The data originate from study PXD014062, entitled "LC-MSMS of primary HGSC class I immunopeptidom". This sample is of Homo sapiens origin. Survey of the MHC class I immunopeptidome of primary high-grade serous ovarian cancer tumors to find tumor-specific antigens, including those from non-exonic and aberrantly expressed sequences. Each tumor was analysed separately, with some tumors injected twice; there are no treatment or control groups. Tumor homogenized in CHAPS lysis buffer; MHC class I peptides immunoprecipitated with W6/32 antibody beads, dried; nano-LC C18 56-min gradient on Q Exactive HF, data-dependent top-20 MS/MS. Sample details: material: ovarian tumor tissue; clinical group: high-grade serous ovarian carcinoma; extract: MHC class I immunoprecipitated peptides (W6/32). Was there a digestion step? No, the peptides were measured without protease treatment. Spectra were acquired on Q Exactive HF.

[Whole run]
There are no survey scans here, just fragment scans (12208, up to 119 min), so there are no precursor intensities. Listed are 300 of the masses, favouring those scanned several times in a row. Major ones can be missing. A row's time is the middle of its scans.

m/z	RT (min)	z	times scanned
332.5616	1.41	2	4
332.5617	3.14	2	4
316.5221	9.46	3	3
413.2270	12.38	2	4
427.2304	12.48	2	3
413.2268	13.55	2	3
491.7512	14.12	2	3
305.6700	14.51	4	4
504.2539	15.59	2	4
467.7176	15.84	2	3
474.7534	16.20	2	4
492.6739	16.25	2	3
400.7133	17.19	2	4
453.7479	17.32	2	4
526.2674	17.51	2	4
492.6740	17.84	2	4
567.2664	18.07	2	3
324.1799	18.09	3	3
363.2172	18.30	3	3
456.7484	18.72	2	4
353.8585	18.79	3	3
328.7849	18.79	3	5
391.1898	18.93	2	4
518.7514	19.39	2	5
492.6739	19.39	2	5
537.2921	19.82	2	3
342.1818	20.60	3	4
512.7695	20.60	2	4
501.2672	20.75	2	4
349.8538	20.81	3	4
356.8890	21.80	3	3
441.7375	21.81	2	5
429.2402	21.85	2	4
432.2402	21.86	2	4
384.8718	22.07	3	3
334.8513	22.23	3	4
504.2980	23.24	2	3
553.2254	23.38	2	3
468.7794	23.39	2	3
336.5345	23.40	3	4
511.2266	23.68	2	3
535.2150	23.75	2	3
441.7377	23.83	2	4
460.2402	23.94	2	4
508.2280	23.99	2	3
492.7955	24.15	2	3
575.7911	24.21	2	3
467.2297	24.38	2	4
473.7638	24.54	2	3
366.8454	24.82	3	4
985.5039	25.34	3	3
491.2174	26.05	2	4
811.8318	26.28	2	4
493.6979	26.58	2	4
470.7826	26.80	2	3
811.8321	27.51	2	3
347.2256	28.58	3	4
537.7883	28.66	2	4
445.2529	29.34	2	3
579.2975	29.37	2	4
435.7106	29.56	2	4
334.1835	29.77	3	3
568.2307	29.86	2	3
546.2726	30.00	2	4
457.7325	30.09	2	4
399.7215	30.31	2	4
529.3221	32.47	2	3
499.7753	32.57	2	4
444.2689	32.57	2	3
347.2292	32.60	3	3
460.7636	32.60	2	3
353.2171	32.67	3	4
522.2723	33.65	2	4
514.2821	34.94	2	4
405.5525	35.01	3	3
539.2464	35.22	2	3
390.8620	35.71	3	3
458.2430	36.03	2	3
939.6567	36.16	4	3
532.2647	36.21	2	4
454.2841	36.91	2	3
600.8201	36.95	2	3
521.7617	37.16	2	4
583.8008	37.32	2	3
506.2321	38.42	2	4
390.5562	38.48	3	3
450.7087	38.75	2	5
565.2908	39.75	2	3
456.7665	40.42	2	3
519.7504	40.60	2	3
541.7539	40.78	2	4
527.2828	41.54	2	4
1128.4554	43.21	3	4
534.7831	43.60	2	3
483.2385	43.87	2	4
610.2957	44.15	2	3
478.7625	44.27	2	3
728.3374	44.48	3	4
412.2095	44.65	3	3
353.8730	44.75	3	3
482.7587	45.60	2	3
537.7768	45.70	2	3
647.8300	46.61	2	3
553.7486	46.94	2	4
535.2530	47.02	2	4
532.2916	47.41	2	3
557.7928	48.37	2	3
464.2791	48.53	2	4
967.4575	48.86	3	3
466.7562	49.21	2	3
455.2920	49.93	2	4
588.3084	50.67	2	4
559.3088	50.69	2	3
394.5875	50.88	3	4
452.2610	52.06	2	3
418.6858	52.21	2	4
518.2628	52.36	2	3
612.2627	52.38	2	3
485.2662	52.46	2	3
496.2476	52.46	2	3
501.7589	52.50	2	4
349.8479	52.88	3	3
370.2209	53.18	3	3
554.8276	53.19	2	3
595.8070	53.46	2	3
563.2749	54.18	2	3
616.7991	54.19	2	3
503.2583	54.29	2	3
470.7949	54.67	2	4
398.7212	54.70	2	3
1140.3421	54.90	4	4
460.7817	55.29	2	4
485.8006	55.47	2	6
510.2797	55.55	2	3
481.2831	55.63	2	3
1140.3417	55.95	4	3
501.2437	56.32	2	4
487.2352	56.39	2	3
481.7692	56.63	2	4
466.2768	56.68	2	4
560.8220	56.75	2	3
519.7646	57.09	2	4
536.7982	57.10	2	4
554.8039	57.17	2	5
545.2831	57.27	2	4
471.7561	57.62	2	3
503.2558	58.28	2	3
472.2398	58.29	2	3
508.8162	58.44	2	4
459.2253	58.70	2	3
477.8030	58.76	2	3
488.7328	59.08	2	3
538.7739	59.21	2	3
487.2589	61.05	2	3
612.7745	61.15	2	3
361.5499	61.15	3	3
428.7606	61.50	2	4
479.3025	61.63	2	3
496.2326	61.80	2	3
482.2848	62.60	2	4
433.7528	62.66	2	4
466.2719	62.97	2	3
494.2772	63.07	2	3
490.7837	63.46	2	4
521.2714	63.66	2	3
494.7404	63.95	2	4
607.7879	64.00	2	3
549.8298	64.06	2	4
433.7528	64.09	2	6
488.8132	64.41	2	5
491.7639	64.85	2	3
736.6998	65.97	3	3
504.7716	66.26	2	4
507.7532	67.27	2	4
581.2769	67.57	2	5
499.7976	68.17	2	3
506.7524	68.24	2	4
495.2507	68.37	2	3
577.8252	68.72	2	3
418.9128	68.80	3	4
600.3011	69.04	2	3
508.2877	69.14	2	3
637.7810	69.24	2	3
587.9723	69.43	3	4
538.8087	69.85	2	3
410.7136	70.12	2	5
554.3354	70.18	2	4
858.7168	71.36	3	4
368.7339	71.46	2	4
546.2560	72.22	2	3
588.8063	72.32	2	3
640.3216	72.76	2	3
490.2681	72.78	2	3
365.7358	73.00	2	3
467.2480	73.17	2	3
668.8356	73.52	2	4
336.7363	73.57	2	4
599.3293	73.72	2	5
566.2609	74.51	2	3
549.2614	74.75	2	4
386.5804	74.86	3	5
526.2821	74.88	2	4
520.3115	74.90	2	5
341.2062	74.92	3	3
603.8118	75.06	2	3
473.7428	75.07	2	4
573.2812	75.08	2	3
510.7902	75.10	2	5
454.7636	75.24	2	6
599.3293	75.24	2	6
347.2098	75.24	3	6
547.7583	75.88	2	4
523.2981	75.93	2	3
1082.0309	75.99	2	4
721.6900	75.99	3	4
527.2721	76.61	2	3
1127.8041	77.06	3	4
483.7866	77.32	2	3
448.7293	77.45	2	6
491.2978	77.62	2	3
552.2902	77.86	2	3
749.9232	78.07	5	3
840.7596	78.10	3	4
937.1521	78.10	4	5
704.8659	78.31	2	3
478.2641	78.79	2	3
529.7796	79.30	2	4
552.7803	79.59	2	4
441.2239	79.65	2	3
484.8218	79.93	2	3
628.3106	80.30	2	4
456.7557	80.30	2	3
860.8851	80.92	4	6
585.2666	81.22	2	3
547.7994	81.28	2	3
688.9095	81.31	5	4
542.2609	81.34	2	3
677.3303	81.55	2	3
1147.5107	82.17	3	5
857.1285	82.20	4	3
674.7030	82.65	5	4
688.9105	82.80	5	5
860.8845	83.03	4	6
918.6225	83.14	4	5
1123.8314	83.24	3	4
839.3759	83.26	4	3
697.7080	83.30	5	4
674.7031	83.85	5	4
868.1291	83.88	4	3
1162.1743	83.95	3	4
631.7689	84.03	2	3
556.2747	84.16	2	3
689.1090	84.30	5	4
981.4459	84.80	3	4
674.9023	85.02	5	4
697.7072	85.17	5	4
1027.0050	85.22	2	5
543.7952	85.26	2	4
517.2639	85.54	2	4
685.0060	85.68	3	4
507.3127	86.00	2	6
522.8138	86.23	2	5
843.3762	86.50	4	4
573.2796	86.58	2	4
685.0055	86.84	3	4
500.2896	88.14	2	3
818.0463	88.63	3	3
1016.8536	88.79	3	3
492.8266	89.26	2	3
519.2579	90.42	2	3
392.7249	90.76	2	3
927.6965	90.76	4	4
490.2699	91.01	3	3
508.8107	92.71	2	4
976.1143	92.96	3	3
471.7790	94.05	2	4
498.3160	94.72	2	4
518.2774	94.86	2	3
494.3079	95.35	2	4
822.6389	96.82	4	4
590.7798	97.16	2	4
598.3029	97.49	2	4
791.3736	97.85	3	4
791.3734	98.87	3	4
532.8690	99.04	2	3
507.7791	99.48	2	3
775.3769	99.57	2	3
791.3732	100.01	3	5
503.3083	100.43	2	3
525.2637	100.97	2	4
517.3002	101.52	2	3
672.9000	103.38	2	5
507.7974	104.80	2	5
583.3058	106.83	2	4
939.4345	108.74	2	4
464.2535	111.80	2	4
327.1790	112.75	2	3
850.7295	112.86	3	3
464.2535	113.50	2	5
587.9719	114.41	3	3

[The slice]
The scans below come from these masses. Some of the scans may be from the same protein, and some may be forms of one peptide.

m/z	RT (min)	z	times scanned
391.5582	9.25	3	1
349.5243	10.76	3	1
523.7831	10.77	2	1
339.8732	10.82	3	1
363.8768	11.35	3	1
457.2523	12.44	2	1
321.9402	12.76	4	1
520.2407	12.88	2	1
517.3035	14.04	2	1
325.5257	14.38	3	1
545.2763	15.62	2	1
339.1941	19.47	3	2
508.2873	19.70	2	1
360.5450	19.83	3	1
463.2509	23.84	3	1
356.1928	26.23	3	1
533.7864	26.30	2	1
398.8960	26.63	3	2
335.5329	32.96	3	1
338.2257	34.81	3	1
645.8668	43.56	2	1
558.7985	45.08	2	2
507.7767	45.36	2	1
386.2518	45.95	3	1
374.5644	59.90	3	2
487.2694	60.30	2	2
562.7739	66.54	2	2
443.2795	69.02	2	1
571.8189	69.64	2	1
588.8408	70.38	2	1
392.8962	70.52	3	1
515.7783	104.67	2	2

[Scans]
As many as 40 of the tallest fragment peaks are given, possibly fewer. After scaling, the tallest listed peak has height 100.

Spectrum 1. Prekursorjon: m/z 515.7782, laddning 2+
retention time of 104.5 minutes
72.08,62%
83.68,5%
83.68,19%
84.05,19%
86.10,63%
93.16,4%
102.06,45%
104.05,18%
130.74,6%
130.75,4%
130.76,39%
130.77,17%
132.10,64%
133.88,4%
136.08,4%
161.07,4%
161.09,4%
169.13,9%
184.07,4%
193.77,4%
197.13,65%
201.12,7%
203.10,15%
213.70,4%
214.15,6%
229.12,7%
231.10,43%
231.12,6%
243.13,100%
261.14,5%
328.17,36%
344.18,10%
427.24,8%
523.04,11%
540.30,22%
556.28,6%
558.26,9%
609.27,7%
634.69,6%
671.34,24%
Matches:
1. TELPVMVEL (prob. 99%)
Explained peaks:
y1: 132.10
y2: 261.14
b2: 231.10
b3: 344.18
b5: 540.30
b6: 671.34
y2-H2O: 243.13
a2: 203.10
internal PV-CO: 169.13
internal PV: 197.13
internal VE-CO: 201.12
internal VE: 229.12
internal VM: 231.12
internal PVM: 328.17
internal PVMV: 427.24
internal PVMVE: 556.28
imm(V): 72.08
imm(E-H2O): 84.05
imm(L/I): 86.10
imm(E): 102.06
imm(M): 104.05

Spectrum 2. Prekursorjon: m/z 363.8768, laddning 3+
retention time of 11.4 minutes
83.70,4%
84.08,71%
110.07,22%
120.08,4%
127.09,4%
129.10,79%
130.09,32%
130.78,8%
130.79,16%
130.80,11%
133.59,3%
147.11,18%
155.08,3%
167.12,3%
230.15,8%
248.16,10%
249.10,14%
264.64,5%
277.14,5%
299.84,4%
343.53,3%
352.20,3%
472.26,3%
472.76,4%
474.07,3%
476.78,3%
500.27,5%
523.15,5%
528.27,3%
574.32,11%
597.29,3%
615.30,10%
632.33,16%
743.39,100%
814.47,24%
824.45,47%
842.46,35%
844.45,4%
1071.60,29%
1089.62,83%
Matches:
1. DLGELSKVTK (prob. 98%)
Explained peaks:
y1: 147.11
y2: 248.16
b5: 528.27
b6: 615.30
b7: 743.39
b8: 842.46
b9^2: 472.26
y1-H2O: 129.10
y1-NH3: 130.09
y2-H2O: 230.15
b6-H2O: 597.29
b8-H2O: 824.45
a5: 500.27
a8: 814.47
precursor: 1089.62
imm(K-NH3): 84.08

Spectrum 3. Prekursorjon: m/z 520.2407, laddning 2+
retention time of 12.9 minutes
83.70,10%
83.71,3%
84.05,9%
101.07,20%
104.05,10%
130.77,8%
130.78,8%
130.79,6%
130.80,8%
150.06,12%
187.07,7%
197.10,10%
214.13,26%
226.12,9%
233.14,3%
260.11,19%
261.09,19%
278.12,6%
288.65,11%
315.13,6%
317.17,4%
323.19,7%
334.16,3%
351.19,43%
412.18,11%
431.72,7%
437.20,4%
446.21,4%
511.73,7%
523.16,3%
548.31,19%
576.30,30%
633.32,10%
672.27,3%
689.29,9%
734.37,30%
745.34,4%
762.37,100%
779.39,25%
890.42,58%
Matches:
1. GRHPQGEQM (prob. 99%)
Explained peaks:
y1: 150.06
y2: 278.12
y6: 689.29
b2: 214.13
b3: 351.19
b5: 576.30
b5^2: 288.65
b6: 633.32
b6^2: 317.17
b7: 762.37
b8: 890.42
y2-H2O: 260.11
y2-NH3: 261.09
y6-NH3: 672.27
b2-NH3: 197.10
b3-NH3: 334.16
b7-NH3: 745.34
b8-NH3^2: 437.20
a3: 323.19
a5: 548.31
a7: 734.37
precursor-NH3^2: 511.73
internal GE: 187.07
internal PQ: 226.12
internal QGE: 315.13
internal PQGE: 412.18
imm(E-H2O): 84.05
imm(Q): 101.07
imm(M): 104.05

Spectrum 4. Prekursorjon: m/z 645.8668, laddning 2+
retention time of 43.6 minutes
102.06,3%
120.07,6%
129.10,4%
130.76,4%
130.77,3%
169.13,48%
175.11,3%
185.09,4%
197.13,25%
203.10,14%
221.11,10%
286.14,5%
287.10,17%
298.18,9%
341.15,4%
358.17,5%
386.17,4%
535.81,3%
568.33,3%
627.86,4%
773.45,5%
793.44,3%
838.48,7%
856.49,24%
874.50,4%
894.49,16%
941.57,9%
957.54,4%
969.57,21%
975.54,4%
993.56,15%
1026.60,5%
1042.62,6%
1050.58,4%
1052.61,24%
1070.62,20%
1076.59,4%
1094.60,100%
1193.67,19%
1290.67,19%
Matches:
1. PVTVTRTTITTT (prob. 99%)
Explained peaks:
y1: 120.07
y2: 221.11
y7: 793.44
y8: 894.49
y9: 993.56
y10: 1094.60
y11: 1193.67
b2: 197.13
b3: 298.18
b8: 856.49
b9: 969.57
b10: 1070.62
b10^2: 535.81
y1-H2O: 102.06
y2-H2O: 203.10
y9-H2O: 975.54
y10-H2O: 1076.59
b8-H2O: 838.48
b10-H2O: 1052.61
a2: 169.13
a9: 941.57
a10: 1042.62

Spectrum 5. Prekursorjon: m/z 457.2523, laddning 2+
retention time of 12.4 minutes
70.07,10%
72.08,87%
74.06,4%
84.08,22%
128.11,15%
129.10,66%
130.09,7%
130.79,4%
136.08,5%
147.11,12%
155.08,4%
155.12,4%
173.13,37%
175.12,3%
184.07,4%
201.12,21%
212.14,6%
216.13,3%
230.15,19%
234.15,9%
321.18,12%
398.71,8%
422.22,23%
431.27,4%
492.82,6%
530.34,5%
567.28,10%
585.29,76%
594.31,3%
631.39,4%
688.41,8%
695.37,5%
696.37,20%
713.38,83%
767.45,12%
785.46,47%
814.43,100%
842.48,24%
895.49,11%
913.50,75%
Matches:
1. VTKYTSSK (prob. 99%)
Explained peaks:
y1: 147.11
y2: 234.15
y3: 321.18
y4: 422.22
y5: 585.29
y6: 713.38
y7: 814.43
b2: 201.12
y1-H2O: 129.10
y1-NH3: 130.09
y2-H2O: 216.13
y5-H2O: 567.28
y6-H2O: 695.37
y7-H2O^2: 398.71
a2: 173.13
precursor: 913.50
internal TK-H2O: 212.14
internal TK: 230.15
imm(V): 72.08
imm(T): 74.06
imm(K-NH3): 84.08
imm(Y): 136.08

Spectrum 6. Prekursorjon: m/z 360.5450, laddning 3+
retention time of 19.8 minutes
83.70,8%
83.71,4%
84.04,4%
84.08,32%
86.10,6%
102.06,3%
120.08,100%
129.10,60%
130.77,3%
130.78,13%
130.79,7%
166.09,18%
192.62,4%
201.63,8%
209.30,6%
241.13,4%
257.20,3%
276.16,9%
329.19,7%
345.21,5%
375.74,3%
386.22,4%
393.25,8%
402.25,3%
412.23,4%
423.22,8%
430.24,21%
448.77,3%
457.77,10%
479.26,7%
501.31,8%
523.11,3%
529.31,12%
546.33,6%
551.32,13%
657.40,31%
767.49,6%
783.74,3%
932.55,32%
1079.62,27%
Matches:
1. TRATVKKEF (prob. 99%)
Explained peaks:
y1: 166.09
y3: 423.22
y4: 551.32
b3: 329.19
b4: 430.24
b5: 529.31
b6: 657.40
b7^2: 393.25
b8^2: 457.77
b2-NH3: 241.13
b4-H2O: 412.23
b7-H2O: 767.49
b8-H2O^2: 448.77
a4: 402.25
a5: 501.31
precursor: 1079.62
internal KK: 257.20
imm(E-H2O): 84.04
imm(K-NH3): 84.08
imm(E): 102.06
imm(F): 120.08

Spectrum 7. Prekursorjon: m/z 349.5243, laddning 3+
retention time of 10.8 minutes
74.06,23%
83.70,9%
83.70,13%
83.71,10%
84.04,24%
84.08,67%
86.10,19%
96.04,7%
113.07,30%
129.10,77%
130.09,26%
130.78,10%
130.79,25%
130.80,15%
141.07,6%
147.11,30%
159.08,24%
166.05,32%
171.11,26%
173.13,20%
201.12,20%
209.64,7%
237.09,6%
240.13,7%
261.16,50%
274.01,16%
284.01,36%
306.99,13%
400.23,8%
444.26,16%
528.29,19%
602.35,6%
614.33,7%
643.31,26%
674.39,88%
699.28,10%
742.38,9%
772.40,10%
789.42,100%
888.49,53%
Matches:
1. GTVDARTAQK (prob. 99%)
Explained peaks:
y1: 147.11
y1^2: 74.06
y6: 674.39
y7: 789.42
y8: 888.49
b2: 159.08
b8: 772.40
y1-H2O: 129.10
y1-NH3: 130.09
b2-H2O: 141.07
b3-H2O: 240.13
internal ARTA: 400.23
imm(Q-NH3): 84.04
imm(K-NH3): 84.08

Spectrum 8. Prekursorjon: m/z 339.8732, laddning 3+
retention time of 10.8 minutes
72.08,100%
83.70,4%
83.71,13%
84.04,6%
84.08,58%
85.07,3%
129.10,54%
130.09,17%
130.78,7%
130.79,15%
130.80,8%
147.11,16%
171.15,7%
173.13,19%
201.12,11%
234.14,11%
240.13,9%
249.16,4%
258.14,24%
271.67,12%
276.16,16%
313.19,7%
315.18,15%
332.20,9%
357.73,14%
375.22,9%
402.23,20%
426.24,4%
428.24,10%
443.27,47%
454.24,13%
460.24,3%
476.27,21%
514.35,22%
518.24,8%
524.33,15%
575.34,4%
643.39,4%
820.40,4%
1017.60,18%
Matches:
1. RTGKVTVEK (prob. 99%)
Explained peaks:
y1: 147.11
y2: 276.16
y3: 375.22
y4: 476.27
y5: 575.34
b3: 315.18
b4: 443.27
b5^2: 271.67
b6: 643.39
y1-H2O: 129.10
y1-NH3: 130.09
y2-H2O: 258.14
b4-NH3: 426.24
b5-H2O: 524.33
b6-H2O^2: 313.19
precursor: 1017.60
internal VT-CO: 173.13
internal VT: 201.12
imm(V): 72.08
imm(E-H2O): 84.04
imm(K-NH3): 84.08

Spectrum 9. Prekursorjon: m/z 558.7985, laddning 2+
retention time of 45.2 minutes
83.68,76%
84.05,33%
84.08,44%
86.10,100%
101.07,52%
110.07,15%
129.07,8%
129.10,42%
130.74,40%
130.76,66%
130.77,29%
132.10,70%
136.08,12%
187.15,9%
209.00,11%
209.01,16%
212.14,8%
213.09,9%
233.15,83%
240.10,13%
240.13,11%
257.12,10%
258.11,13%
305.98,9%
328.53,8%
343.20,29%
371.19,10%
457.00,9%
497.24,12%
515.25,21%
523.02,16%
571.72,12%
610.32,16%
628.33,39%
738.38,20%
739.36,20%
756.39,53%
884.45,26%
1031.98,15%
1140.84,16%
Matches:
1. KEQELQQTL (prob. 99%)
Explained peaks:
y1: 132.10
y2: 233.15
b4: 515.25
b5: 628.33
b6: 756.39
b7: 884.45
y3-H2O: 343.20
b2-H2O: 240.13
b4-H2O: 497.24
b5-H2O: 610.32
b6-H2O: 738.38
b6-NH3: 739.36
internal EQ-H2O: 240.10
internal QQ: 257.12
internal EQ: 258.11
internal QEL: 371.19
imm(E-H2O): 84.05
imm(K-NH3): 84.08
imm(L/I): 86.10
imm(Q): 101.07

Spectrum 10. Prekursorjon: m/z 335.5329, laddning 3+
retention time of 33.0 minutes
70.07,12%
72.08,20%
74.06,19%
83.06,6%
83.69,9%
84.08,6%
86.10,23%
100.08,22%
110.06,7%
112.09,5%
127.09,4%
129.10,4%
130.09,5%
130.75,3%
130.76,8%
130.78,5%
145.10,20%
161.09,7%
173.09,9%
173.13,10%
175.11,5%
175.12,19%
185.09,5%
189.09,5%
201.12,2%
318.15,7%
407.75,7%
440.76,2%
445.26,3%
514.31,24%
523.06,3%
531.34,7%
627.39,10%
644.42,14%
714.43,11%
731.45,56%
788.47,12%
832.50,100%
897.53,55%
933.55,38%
Matches:
1. ATTSLSLRR (prob. 99%)
Explained peaks:
y1: 175.12
y4: 531.34
y5: 644.42
y6: 731.45
y7: 832.50
y8: 933.55
b2: 173.09
y4-NH3: 514.31
y5-NH3: 627.39
y6-NH3: 714.43
y7-H2O^2: 407.75
a2: 145.10
internal TS-CO: 161.09
internal SL-CO: 173.13
internal TS: 189.09
internal SL: 201.12
imm(T): 74.06
imm(L/I): 86.10
imm(R-NH3): 112.09

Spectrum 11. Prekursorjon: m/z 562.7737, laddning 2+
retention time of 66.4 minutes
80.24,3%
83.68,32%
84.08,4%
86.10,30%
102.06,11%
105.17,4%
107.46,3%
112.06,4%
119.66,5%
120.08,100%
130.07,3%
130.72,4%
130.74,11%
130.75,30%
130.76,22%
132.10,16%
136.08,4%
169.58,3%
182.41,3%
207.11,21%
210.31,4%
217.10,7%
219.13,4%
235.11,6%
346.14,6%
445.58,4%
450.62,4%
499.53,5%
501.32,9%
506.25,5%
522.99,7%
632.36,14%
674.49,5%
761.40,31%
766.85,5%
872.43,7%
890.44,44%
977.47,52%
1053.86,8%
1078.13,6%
Matches:
1. FSEEMNRVL (prob. 99%)
Explained peaks:
y1: 132.10
y4: 501.32
y5: 632.36
y6: 761.40
y7: 890.44
y8: 977.47
b2: 235.11
y7-H2O: 872.43
b2-H2O: 217.10
b3-H2O: 346.14
a2: 207.11
imm(L/I): 86.10
imm(E): 102.06
imm(F): 120.08

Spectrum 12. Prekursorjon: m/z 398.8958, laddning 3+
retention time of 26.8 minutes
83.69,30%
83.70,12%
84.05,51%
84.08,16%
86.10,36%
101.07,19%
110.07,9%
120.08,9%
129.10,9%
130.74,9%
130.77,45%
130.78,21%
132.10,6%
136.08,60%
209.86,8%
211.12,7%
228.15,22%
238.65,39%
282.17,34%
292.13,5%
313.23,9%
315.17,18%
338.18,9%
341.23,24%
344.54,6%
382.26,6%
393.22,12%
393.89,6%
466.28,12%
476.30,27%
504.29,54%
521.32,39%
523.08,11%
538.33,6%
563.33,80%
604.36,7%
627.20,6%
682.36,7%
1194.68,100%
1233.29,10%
Matches:
1. ARIYQPKRY (prob. 99%)
Explained peaks:
y2: 338.18
y3: 466.28
y4: 563.33
y4^2: 282.17
b2: 228.15
b3: 341.23
b4: 504.29
b2-NH3: 211.12
a3: 313.23
a4: 476.30
precursor-NH3^3: 393.22
precursor: 1194.68
internal YQ: 292.13
internal PKR: 382.26
imm(Q-NH3): 84.05
imm(K-NH3): 84.08
imm(L/I): 86.10
imm(Q): 101.07
imm(Y): 136.08

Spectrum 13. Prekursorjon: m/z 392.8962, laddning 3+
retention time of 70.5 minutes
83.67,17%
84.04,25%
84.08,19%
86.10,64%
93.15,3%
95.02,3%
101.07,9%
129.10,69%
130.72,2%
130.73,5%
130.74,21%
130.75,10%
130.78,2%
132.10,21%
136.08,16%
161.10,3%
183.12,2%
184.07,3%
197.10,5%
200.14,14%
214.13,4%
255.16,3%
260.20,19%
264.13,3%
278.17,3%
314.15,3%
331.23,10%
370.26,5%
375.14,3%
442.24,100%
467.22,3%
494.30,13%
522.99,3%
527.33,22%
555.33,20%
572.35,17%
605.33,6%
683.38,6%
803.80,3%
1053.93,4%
Matches:
1. GRLDLQYAKL (prob. 99%)
Explained peaks:
y1: 132.10
y2: 260.20
y3: 331.23
y4: 494.30
b2: 214.13
b4: 442.24
b5: 555.33
b5^2: 278.17
b6: 683.38
y5-NH3: 605.33
b2-NH3: 197.10
a5: 527.33
internal AK: 200.14
imm(Q-NH3): 84.04
imm(K-NH3): 84.08
imm(L/I): 86.10
imm(Q): 101.07
imm(Y): 136.08

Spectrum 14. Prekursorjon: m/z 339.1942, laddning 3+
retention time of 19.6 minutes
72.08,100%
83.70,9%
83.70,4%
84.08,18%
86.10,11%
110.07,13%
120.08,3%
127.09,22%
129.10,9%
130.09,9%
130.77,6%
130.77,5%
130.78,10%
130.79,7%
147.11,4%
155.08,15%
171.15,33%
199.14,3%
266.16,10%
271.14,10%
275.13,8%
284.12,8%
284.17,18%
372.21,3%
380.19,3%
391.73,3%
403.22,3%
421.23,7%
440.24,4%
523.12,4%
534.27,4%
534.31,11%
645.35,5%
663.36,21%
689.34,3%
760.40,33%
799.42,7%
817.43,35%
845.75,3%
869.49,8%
Matches:
1. VVGPELHHK (prob. 99%)
Explained peaks:
y1: 147.11
y2: 284.17
y3: 421.23
y4: 534.31
y5: 663.36
y6: 760.40
y7: 817.43
b2: 199.14
y1-H2O: 129.10
y1-NH3: 130.09
y2-H2O: 266.16
y3-H2O: 403.22
y5-H2O: 645.35
y7-H2O: 799.42
a2: 171.15
internal GP-CO: 127.09
internal GP: 155.08
internal HH: 275.13
internal GPE: 284.12
internal ELH: 380.19
imm(V): 72.08
imm(K-NH3): 84.08
imm(L/I): 86.10
imm(H): 110.07

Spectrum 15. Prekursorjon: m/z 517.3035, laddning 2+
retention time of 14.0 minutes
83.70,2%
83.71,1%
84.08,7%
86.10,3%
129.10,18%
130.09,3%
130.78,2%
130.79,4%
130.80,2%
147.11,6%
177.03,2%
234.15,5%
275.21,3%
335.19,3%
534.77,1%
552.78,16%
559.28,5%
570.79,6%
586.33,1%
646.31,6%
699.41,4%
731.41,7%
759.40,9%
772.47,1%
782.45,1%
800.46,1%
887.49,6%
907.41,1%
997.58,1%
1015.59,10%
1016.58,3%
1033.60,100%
Matches:
1. KRDSVLTSK (prob. 99%)
Explained peaks:
y1: 147.11
y2: 234.15
y3: 335.19
b5: 586.33
b6: 699.41
b7: 800.46
b8: 887.49
y1-H2O: 129.10
y1-NH3: 130.09
y7-H2O: 731.41
b7-H2O: 782.45
a7: 772.47
precursor: 1033.60
imm(K-NH3): 84.08
imm(L/I): 86.10

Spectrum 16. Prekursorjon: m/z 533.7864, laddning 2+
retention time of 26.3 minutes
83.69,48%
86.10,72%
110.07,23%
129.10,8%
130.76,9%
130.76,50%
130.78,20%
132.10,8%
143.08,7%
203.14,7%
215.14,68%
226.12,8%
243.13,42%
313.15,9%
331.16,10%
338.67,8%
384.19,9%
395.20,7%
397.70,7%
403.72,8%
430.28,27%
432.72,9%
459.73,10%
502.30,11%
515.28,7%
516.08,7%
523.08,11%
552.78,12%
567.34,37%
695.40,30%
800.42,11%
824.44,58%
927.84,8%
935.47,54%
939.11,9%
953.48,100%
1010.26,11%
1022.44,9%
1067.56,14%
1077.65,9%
Matches:
1. LEEQHRAAL (prob. 99%)
Explained peaks:
y1: 132.10
y2: 203.14
y4: 430.28
y5: 567.34
y6: 695.40
y7: 824.44
y8: 953.48
b2: 243.13
b7^2: 432.72
b8: 935.47
y7-H2O^2: 403.72
b8-NH3^2: 459.73
a2: 215.14
internal AA: 143.08
imm(L/I): 86.10
imm(H): 110.07

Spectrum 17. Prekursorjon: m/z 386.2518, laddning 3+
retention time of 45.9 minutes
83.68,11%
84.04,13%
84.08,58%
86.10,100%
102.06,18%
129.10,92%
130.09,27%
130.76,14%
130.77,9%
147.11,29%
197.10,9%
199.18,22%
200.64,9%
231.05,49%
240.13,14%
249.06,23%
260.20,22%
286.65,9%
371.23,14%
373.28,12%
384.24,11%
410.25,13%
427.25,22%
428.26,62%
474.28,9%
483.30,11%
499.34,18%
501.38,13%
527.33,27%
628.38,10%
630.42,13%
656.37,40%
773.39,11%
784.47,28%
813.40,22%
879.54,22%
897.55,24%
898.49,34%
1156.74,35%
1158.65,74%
Matches:
1. GRITVEKIIK (prob. 99%)
Explained peaks:
y1: 147.11
y2: 260.20
y3: 373.28
y4: 501.38
y5: 630.42
b4: 428.26
b5: 527.33
b6: 656.37
b7: 784.47
b8: 897.55
y1-H2O: 129.10
y1-NH3: 130.09
b2-NH3: 197.10
b4-H2O: 410.25
b8-H2O: 879.54
a5: 499.34
a6: 628.38
precursor: 1156.74
internal EKI: 371.23
imm(E-H2O): 84.04
imm(K-NH3): 84.08
imm(L/I): 86.10
imm(E): 102.06

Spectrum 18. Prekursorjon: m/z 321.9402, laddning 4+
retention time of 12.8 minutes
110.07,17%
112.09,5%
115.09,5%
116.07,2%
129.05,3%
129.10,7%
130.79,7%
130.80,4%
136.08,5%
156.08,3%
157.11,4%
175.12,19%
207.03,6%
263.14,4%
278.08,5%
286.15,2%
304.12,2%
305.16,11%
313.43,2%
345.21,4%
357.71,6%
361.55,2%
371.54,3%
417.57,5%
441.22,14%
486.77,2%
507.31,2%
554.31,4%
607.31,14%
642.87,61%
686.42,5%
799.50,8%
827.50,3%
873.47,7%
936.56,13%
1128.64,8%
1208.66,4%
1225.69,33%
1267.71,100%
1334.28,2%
Matches:
1. RRVYRLHER (prob. 99%)
Explained peaks:
y1: 175.12
y3: 441.22
y4: 554.31
y6: 873.47
y7^2: 486.77
y8: 1128.64
b2^2: 157.11
y2-H2O: 286.15
b5-NH3^2: 357.71
b6-NH3: 827.50
precursor^2: 642.87
imm(H): 110.07
imm(R-NH3): 112.09
imm(Y): 136.08

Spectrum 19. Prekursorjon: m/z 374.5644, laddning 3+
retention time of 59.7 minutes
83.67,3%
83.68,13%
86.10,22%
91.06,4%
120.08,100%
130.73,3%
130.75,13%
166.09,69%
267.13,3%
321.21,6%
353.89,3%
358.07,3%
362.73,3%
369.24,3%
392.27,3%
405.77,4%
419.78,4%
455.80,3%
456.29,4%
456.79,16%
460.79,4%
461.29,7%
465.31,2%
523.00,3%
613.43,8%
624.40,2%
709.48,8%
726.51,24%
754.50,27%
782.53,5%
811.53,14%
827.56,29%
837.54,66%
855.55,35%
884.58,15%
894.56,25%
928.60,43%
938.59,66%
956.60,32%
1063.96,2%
Matches:
1. RRKSLLTTF (prob. 99%)
Explained peaks:
y1: 166.09
y2: 267.13
b5^2: 321.21
b6: 754.50
b7: 855.55
b8: 956.60
b5-NH3: 624.40
b6-NH3^2: 369.24
b7-H2O: 837.54
b8-H2O: 938.59
a6: 726.51
a7: 827.56
a8: 928.60
imm(L/I): 86.10
imm(F): 120.08

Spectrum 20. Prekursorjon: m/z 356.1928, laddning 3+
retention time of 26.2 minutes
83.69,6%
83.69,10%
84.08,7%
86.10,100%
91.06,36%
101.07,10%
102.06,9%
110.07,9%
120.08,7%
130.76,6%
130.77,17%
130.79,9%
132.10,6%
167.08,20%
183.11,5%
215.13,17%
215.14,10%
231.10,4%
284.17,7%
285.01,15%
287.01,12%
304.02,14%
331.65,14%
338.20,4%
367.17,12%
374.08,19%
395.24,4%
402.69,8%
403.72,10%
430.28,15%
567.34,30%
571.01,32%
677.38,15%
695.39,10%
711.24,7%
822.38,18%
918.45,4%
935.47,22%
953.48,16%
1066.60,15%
The same neutral mass as scan 16, in a different charge state and at about the same time. Recurring here: that scan's b8, y1, y4, y5, y6 and y8.
Matches:
1. LEEQHRAAL (prob. 99%)
Explained peaks:
y1: 132.10
y4: 430.28
y5: 567.34
y5^2: 284.17
y6: 695.39
y8: 953.48
b8: 935.47
y7-H2O^2: 403.72
a2: 215.14
imm(L/I): 86.10
imm(Q): 101.07
imm(E): 102.06
imm(H): 110.07

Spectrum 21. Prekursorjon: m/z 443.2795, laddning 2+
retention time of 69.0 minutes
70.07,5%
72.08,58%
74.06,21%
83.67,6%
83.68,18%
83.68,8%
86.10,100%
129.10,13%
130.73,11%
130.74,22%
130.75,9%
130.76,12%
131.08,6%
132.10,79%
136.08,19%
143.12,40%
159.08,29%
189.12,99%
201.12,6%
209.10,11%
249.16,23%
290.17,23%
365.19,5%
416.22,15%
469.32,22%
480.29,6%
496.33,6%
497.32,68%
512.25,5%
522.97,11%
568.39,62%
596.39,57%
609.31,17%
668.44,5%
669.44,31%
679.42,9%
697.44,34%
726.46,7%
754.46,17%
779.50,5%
Matches:
1. LNRLVTGI (prob. 45%)
2. ARLGVVTGL (prob. 25%)
3. other (prob. 30%)
The fragments do not clearly separate these candidates.
Explained peaks (best match):
y1: 132.10
y2: 189.12
y3: 290.17
b4: 497.32
b4^2: 249.16
b5: 596.39
b6: 697.44
b7: 754.46
b4-NH3: 480.29
b6-H2O: 679.42
a4: 469.32
a5: 568.39
a6: 669.44
a7: 726.46
internal TG-CO: 131.08
internal TG: 159.08
internal VT: 201.12
imm(V): 72.08
imm(T): 74.06
imm(L/I): 86.10

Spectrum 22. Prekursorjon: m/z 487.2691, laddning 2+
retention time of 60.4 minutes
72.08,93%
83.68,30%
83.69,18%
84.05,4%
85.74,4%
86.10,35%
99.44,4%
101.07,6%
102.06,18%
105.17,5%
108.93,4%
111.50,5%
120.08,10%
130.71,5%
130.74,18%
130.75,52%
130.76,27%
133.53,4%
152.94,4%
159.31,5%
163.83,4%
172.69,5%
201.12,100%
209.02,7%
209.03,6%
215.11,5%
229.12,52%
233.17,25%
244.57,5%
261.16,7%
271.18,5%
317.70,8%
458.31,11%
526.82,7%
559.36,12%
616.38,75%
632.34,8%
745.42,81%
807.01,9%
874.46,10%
Matches:
1. VEEGTGLRL (prob. 99%)
Explained peaks:
y4: 458.31
y5: 559.36
y6: 616.38
y7: 745.42
y8: 874.46
b2: 229.12
y2-NH3: 271.18
a2: 201.12
imm(V): 72.08
imm(E-H2O): 84.05
imm(L/I): 86.10
imm(E): 102.06

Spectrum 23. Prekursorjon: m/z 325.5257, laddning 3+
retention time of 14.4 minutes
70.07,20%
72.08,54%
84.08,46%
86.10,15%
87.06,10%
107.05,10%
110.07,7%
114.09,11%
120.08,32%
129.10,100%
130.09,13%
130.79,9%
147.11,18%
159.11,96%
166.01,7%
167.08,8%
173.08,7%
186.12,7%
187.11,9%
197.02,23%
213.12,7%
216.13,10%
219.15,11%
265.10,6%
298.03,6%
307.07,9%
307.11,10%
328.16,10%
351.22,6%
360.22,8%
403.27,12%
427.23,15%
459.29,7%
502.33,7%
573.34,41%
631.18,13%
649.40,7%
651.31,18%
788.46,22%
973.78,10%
Matches:
1. SVSKNVNVK (prob. 99%)
Explained peaks:
y1: 147.11
y3: 360.22
y4: 459.29
y5: 573.34
y6^2: 351.22
y7: 788.46
b2: 187.11
y1-H2O: 129.10
y1-NH3: 130.09
a2: 159.11
internal NVN: 328.16
imm(V): 72.08
imm(K-NH3): 84.08
imm(N): 87.06

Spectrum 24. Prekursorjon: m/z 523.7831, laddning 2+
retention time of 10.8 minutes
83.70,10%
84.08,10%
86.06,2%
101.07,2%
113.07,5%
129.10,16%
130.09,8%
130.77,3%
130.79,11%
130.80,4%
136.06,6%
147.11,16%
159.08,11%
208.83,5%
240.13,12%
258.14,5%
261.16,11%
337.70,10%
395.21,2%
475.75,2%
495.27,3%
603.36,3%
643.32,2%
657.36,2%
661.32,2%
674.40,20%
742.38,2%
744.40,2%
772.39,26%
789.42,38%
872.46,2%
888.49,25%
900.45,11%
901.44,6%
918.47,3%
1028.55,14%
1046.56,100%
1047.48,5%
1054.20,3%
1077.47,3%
The same neutral mass as scan 7, in a different charge state and at about the same time. The peaks in common include that scan's b2, b8, y1, y6, y7 and y8.
Matches:
1. GTVDARTAQK (prob. 99%)
Explained peaks:
y1: 147.11
y5: 603.36
y6: 674.40
y6^2: 337.70
y7: 789.42
y7^2: 395.21
y8: 888.49
y9^2: 495.27
b2: 159.08
b3: 258.14
b8: 772.39
b9: 900.45
y1-H2O: 129.10
y1-NH3: 130.09
y6-NH3: 657.36
b3-H2O: 240.13
a8: 744.40
a9: 872.46
precursor: 1046.56
imm(K-NH3): 84.08
imm(Q): 101.07

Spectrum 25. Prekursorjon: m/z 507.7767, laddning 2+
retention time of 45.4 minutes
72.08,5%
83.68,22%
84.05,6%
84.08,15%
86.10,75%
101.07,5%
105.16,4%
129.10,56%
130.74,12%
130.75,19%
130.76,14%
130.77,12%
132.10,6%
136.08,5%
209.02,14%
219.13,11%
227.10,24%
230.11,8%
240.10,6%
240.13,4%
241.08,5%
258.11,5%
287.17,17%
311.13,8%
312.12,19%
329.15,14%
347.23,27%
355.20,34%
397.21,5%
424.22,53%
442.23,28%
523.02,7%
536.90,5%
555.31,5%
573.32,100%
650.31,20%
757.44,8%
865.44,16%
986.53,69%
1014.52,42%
Matches:
1. QEALPEKSL (prob. 99%)
Explained peaks:
y1: 132.10
y2: 219.13
y3: 347.23
y5: 573.32
y5^2: 287.17
y7: 757.44
b2: 258.11
b3: 329.15
b4: 442.23
y5-H2O: 555.31
b2-H2O: 240.10
b2-NH3: 241.08
b3-H2O: 311.13
b3-NH3: 312.12
b4-H2O: 424.22
b6-H2O: 650.31
b8-H2O: 865.44
a1: 101.07
a2: 230.11
internal PE: 227.10
internal PEK: 355.20
imm(E-H2O): 84.05
imm(K-NH3): 84.08
imm(L/I): 86.10

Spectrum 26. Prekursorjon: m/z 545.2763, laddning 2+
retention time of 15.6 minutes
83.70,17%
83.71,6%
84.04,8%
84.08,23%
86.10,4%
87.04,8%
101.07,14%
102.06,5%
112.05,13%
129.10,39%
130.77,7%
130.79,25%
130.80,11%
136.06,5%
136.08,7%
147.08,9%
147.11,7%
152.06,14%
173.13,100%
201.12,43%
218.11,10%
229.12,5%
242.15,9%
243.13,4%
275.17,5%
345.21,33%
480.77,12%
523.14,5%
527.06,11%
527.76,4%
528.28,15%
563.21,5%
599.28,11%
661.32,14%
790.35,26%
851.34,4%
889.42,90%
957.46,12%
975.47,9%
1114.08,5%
Matches:
1. TVVEEQEQK (prob. 99%)
Explained peaks:
y1: 147.11
y2: 275.17
y5: 661.32
y6: 790.35
y7: 889.42
b2: 201.12
y1-H2O: 129.10
a2: 173.13
internal VE: 229.12
imm(E-H2O): 84.04
imm(K-NH3): 84.08
imm(Q): 101.07
imm(E): 102.06

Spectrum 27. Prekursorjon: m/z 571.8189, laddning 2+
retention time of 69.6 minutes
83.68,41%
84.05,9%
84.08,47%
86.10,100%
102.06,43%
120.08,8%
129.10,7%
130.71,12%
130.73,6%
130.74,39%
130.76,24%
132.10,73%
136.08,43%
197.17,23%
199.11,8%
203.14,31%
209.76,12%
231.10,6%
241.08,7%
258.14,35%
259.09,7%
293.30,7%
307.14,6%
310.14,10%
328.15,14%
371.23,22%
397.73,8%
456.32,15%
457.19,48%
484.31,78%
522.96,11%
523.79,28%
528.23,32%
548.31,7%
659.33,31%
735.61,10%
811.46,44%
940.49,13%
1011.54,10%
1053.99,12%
Matches:
1. KELIPTEEAL (prob. 99%)
Explained peaks:
y1: 132.10
y2: 203.14
y6: 659.33
b2: 258.14
b3: 371.23
b4: 484.31
b7: 811.46
b8: 940.49
b9: 1011.54
a4: 456.32
internal PT: 199.11
internal TE: 231.10
internal EE-H2O: 241.08
internal EE: 259.09
internal PTE-H2O: 310.14
internal PTE: 328.15
internal PTEE: 457.19
internal PTEEA: 528.23
imm(E-H2O): 84.05
imm(K-NH3): 84.08
imm(L/I): 86.10
imm(E): 102.06

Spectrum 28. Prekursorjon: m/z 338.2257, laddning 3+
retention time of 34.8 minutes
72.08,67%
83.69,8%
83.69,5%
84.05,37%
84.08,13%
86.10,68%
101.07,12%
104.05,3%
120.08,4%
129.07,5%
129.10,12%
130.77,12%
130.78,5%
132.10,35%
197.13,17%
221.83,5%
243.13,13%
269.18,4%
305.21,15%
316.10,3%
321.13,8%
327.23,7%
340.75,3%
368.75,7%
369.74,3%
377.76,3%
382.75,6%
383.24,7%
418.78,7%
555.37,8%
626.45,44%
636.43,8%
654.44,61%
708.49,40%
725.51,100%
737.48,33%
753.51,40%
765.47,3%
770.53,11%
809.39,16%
Matches:
1. KRAKAVVQL (prob. 99%)
Explained peaks:
y1: 132.10
b5: 555.37
b6: 654.44
b7: 753.51
y2-NH3: 243.13
b5-H2O^2: 269.18
b6-H2O: 636.43
b7-NH3^2: 368.75
a6: 626.45
a7: 725.51
imm(V): 72.08
imm(Q-NH3): 84.05
imm(K-NH3): 84.08
imm(L/I): 86.10
imm(Q): 101.07

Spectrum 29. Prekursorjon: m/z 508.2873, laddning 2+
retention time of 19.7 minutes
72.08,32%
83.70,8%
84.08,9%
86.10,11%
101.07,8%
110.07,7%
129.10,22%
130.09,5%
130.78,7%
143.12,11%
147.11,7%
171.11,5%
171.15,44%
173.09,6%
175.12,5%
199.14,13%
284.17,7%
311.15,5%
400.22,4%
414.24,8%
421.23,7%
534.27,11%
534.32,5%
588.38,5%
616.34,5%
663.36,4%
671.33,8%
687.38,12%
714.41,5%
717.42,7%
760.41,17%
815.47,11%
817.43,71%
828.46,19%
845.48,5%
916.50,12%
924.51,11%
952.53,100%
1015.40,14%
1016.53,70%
The same neutral mass as scan 14, at another charge and at about the same time. The peaks in common include that scan's b2, y1, y2, y3, y4, y5, y6 and y7.
Matches:
1. VVGPELHHK (prob. 99%)
Explained peaks:
y1: 147.11
y2: 284.17
y3: 421.23
y4: 534.32
y5: 663.36
y6: 760.41
y7: 817.43
y8: 916.50
b2: 199.14
y1-H2O: 129.10
y1-NH3: 130.09
y7-H2O^2: 400.22
a2: 171.15
imm(V): 72.08
imm(K-NH3): 84.08
imm(L/I): 86.10
imm(H): 110.07

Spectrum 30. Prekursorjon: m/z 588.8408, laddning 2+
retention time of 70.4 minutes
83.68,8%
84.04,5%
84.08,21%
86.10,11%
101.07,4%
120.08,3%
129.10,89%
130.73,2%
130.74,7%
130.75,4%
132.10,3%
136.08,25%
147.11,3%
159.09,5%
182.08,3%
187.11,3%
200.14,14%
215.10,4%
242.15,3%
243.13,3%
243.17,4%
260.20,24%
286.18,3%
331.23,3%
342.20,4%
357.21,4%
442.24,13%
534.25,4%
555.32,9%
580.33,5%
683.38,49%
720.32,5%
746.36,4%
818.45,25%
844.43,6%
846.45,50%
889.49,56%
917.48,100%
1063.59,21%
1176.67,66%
Same neutral mass as scan 13, at another charge and at about the same time. Recurring here: that scan's b4, b5, b6, y1, y2 and y3.
Matches:
1. GRLDLQYAKL (prob. 99%)
Explained peaks:
y1: 132.10
y2: 260.20
y3: 331.23
b4: 442.24
b5: 555.32
b6: 683.38
b6^2: 342.20
b7: 846.45
b8: 917.48
y2-NH3: 243.17
a7: 818.45
a8: 889.49
precursor-NH3^2: 580.33
precursor: 1176.67
internal AK: 200.14
internal LQ: 242.15
imm(Q-NH3): 84.04
imm(K-NH3): 84.08
imm(L/I): 86.10
imm(Q): 101.07
imm(Y): 136.08

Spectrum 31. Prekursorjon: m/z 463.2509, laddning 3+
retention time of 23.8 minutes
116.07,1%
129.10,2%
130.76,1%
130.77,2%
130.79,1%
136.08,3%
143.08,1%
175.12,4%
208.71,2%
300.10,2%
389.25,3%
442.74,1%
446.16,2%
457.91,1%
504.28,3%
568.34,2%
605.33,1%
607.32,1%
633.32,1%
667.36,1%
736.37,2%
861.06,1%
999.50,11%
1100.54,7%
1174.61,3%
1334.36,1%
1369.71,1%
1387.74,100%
Matches:
1. GRIRSNAEDTLR (prob. 99%)
Explained peaks:
y1: 175.12
y3: 389.25
y4: 504.28
y5: 633.32
y10: 1174.61
b8^2: 442.74
b9: 999.50
b10: 1100.54
b11^2: 607.32
b6-NH3: 667.36
precursor: 1387.74

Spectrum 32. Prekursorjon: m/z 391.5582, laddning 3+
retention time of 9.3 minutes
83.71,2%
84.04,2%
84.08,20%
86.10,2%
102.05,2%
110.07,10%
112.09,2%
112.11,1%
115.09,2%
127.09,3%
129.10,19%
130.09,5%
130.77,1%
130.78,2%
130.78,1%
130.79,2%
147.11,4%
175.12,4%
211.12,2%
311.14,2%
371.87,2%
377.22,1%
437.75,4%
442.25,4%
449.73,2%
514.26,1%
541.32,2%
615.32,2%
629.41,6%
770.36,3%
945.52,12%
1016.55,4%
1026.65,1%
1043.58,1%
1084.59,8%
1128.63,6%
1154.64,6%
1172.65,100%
Matches:
1. ARAAGSTVRQR (prob. 90%)
Explained peaks:
y1: 175.12
y8^2: 437.75
y9: 945.52
b7: 615.32
y3-NH3: 442.25
y4-NH3: 541.32
y10-NH3: 1084.59
b2-NH3: 211.12
precursor: 1172.65
imm(Q-NH3): 84.04
imm(R-NH3): 112.09

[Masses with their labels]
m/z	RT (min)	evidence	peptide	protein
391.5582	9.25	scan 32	ARAAGSTVRQR	SEC61B
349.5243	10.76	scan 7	GTVDARTAQK	PLEC
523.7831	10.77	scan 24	GTVDARTAQK	PLEC
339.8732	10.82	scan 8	RTGKVTVEK	PLEC
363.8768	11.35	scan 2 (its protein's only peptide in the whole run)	DLGELSKVTK	NDUFA8 (rests on one peptide)
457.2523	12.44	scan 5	VTKYTSSK	H2BC5 (or a close relative)
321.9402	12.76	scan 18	RRVYRLHER	PLEC
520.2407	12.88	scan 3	GRHPQGEQM	PLEC
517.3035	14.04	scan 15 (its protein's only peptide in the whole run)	KRDSVLTSK	DNAJC8 (rests on one peptide)
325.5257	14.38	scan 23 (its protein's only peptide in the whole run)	SVSKNVNVK	LRBA (rests on one peptide)
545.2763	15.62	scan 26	TVVEEQEQK	PLEC
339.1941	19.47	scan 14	VVGPELHHK	PLEC
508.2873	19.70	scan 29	VVGPELHHK	PLEC
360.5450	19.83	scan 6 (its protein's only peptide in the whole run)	TRATVKKEF	TWF2 (rests on one peptide)
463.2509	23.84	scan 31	GRIRSNAEDTLR	PLEC
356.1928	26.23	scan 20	LEEQHRAAL	PLEC
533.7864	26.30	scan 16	LEEQHRAAL	PLEC
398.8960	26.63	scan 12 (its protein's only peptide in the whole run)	ARIYQPKRY	FAM98B (rests on one peptide)
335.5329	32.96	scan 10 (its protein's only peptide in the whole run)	ATTSLSLRR	SKIC2 (rests on one peptide)
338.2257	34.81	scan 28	KRAKAVVQL	PLEC
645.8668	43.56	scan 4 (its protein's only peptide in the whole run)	PVTVTRTTITTT	MYADM (rests on one peptide)
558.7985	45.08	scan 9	KEQELQQTL	PLEC
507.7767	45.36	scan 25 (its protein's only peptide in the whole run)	QEALPEKSL	TCP11L2 (rests on one peptide)
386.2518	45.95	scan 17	GRITVEKIIK	PLEC
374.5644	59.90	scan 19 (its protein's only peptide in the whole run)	RRKSLLTTF	TUT7 (rests on one peptide)
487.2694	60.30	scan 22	VEEGTGLRL	PLEC
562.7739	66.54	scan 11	FSEEMNRVL	PLEC
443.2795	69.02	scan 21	LNRLVTGI (only a guess)	-
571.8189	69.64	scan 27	KELIPTEEAL	PLEC
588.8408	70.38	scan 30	GRLDLQYAKL	PLEC
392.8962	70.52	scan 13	GRLDLQYAKL	PLEC
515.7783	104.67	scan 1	TELPVMVEL	GFPT1 (or a close relative)

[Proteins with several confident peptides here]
- Scans 3, 7, 8, 9, 11, 13, 14, 16, 17, 18, 20, 22, 24, 26, 27, 28, 29, 30 and 31: 15 peptides of Plectin (PLEC, Q15149). These scans cover residues 599-607, 609-617, 732-741, 923-931, 2086-2097, 2198-2206, 2738-2746, 2895-2903, 3085-3094, 3098-3106, 3412-3420, 3631-3639, 3925-3934, 4552-4561 and 4592-4600 of its 4684 residues.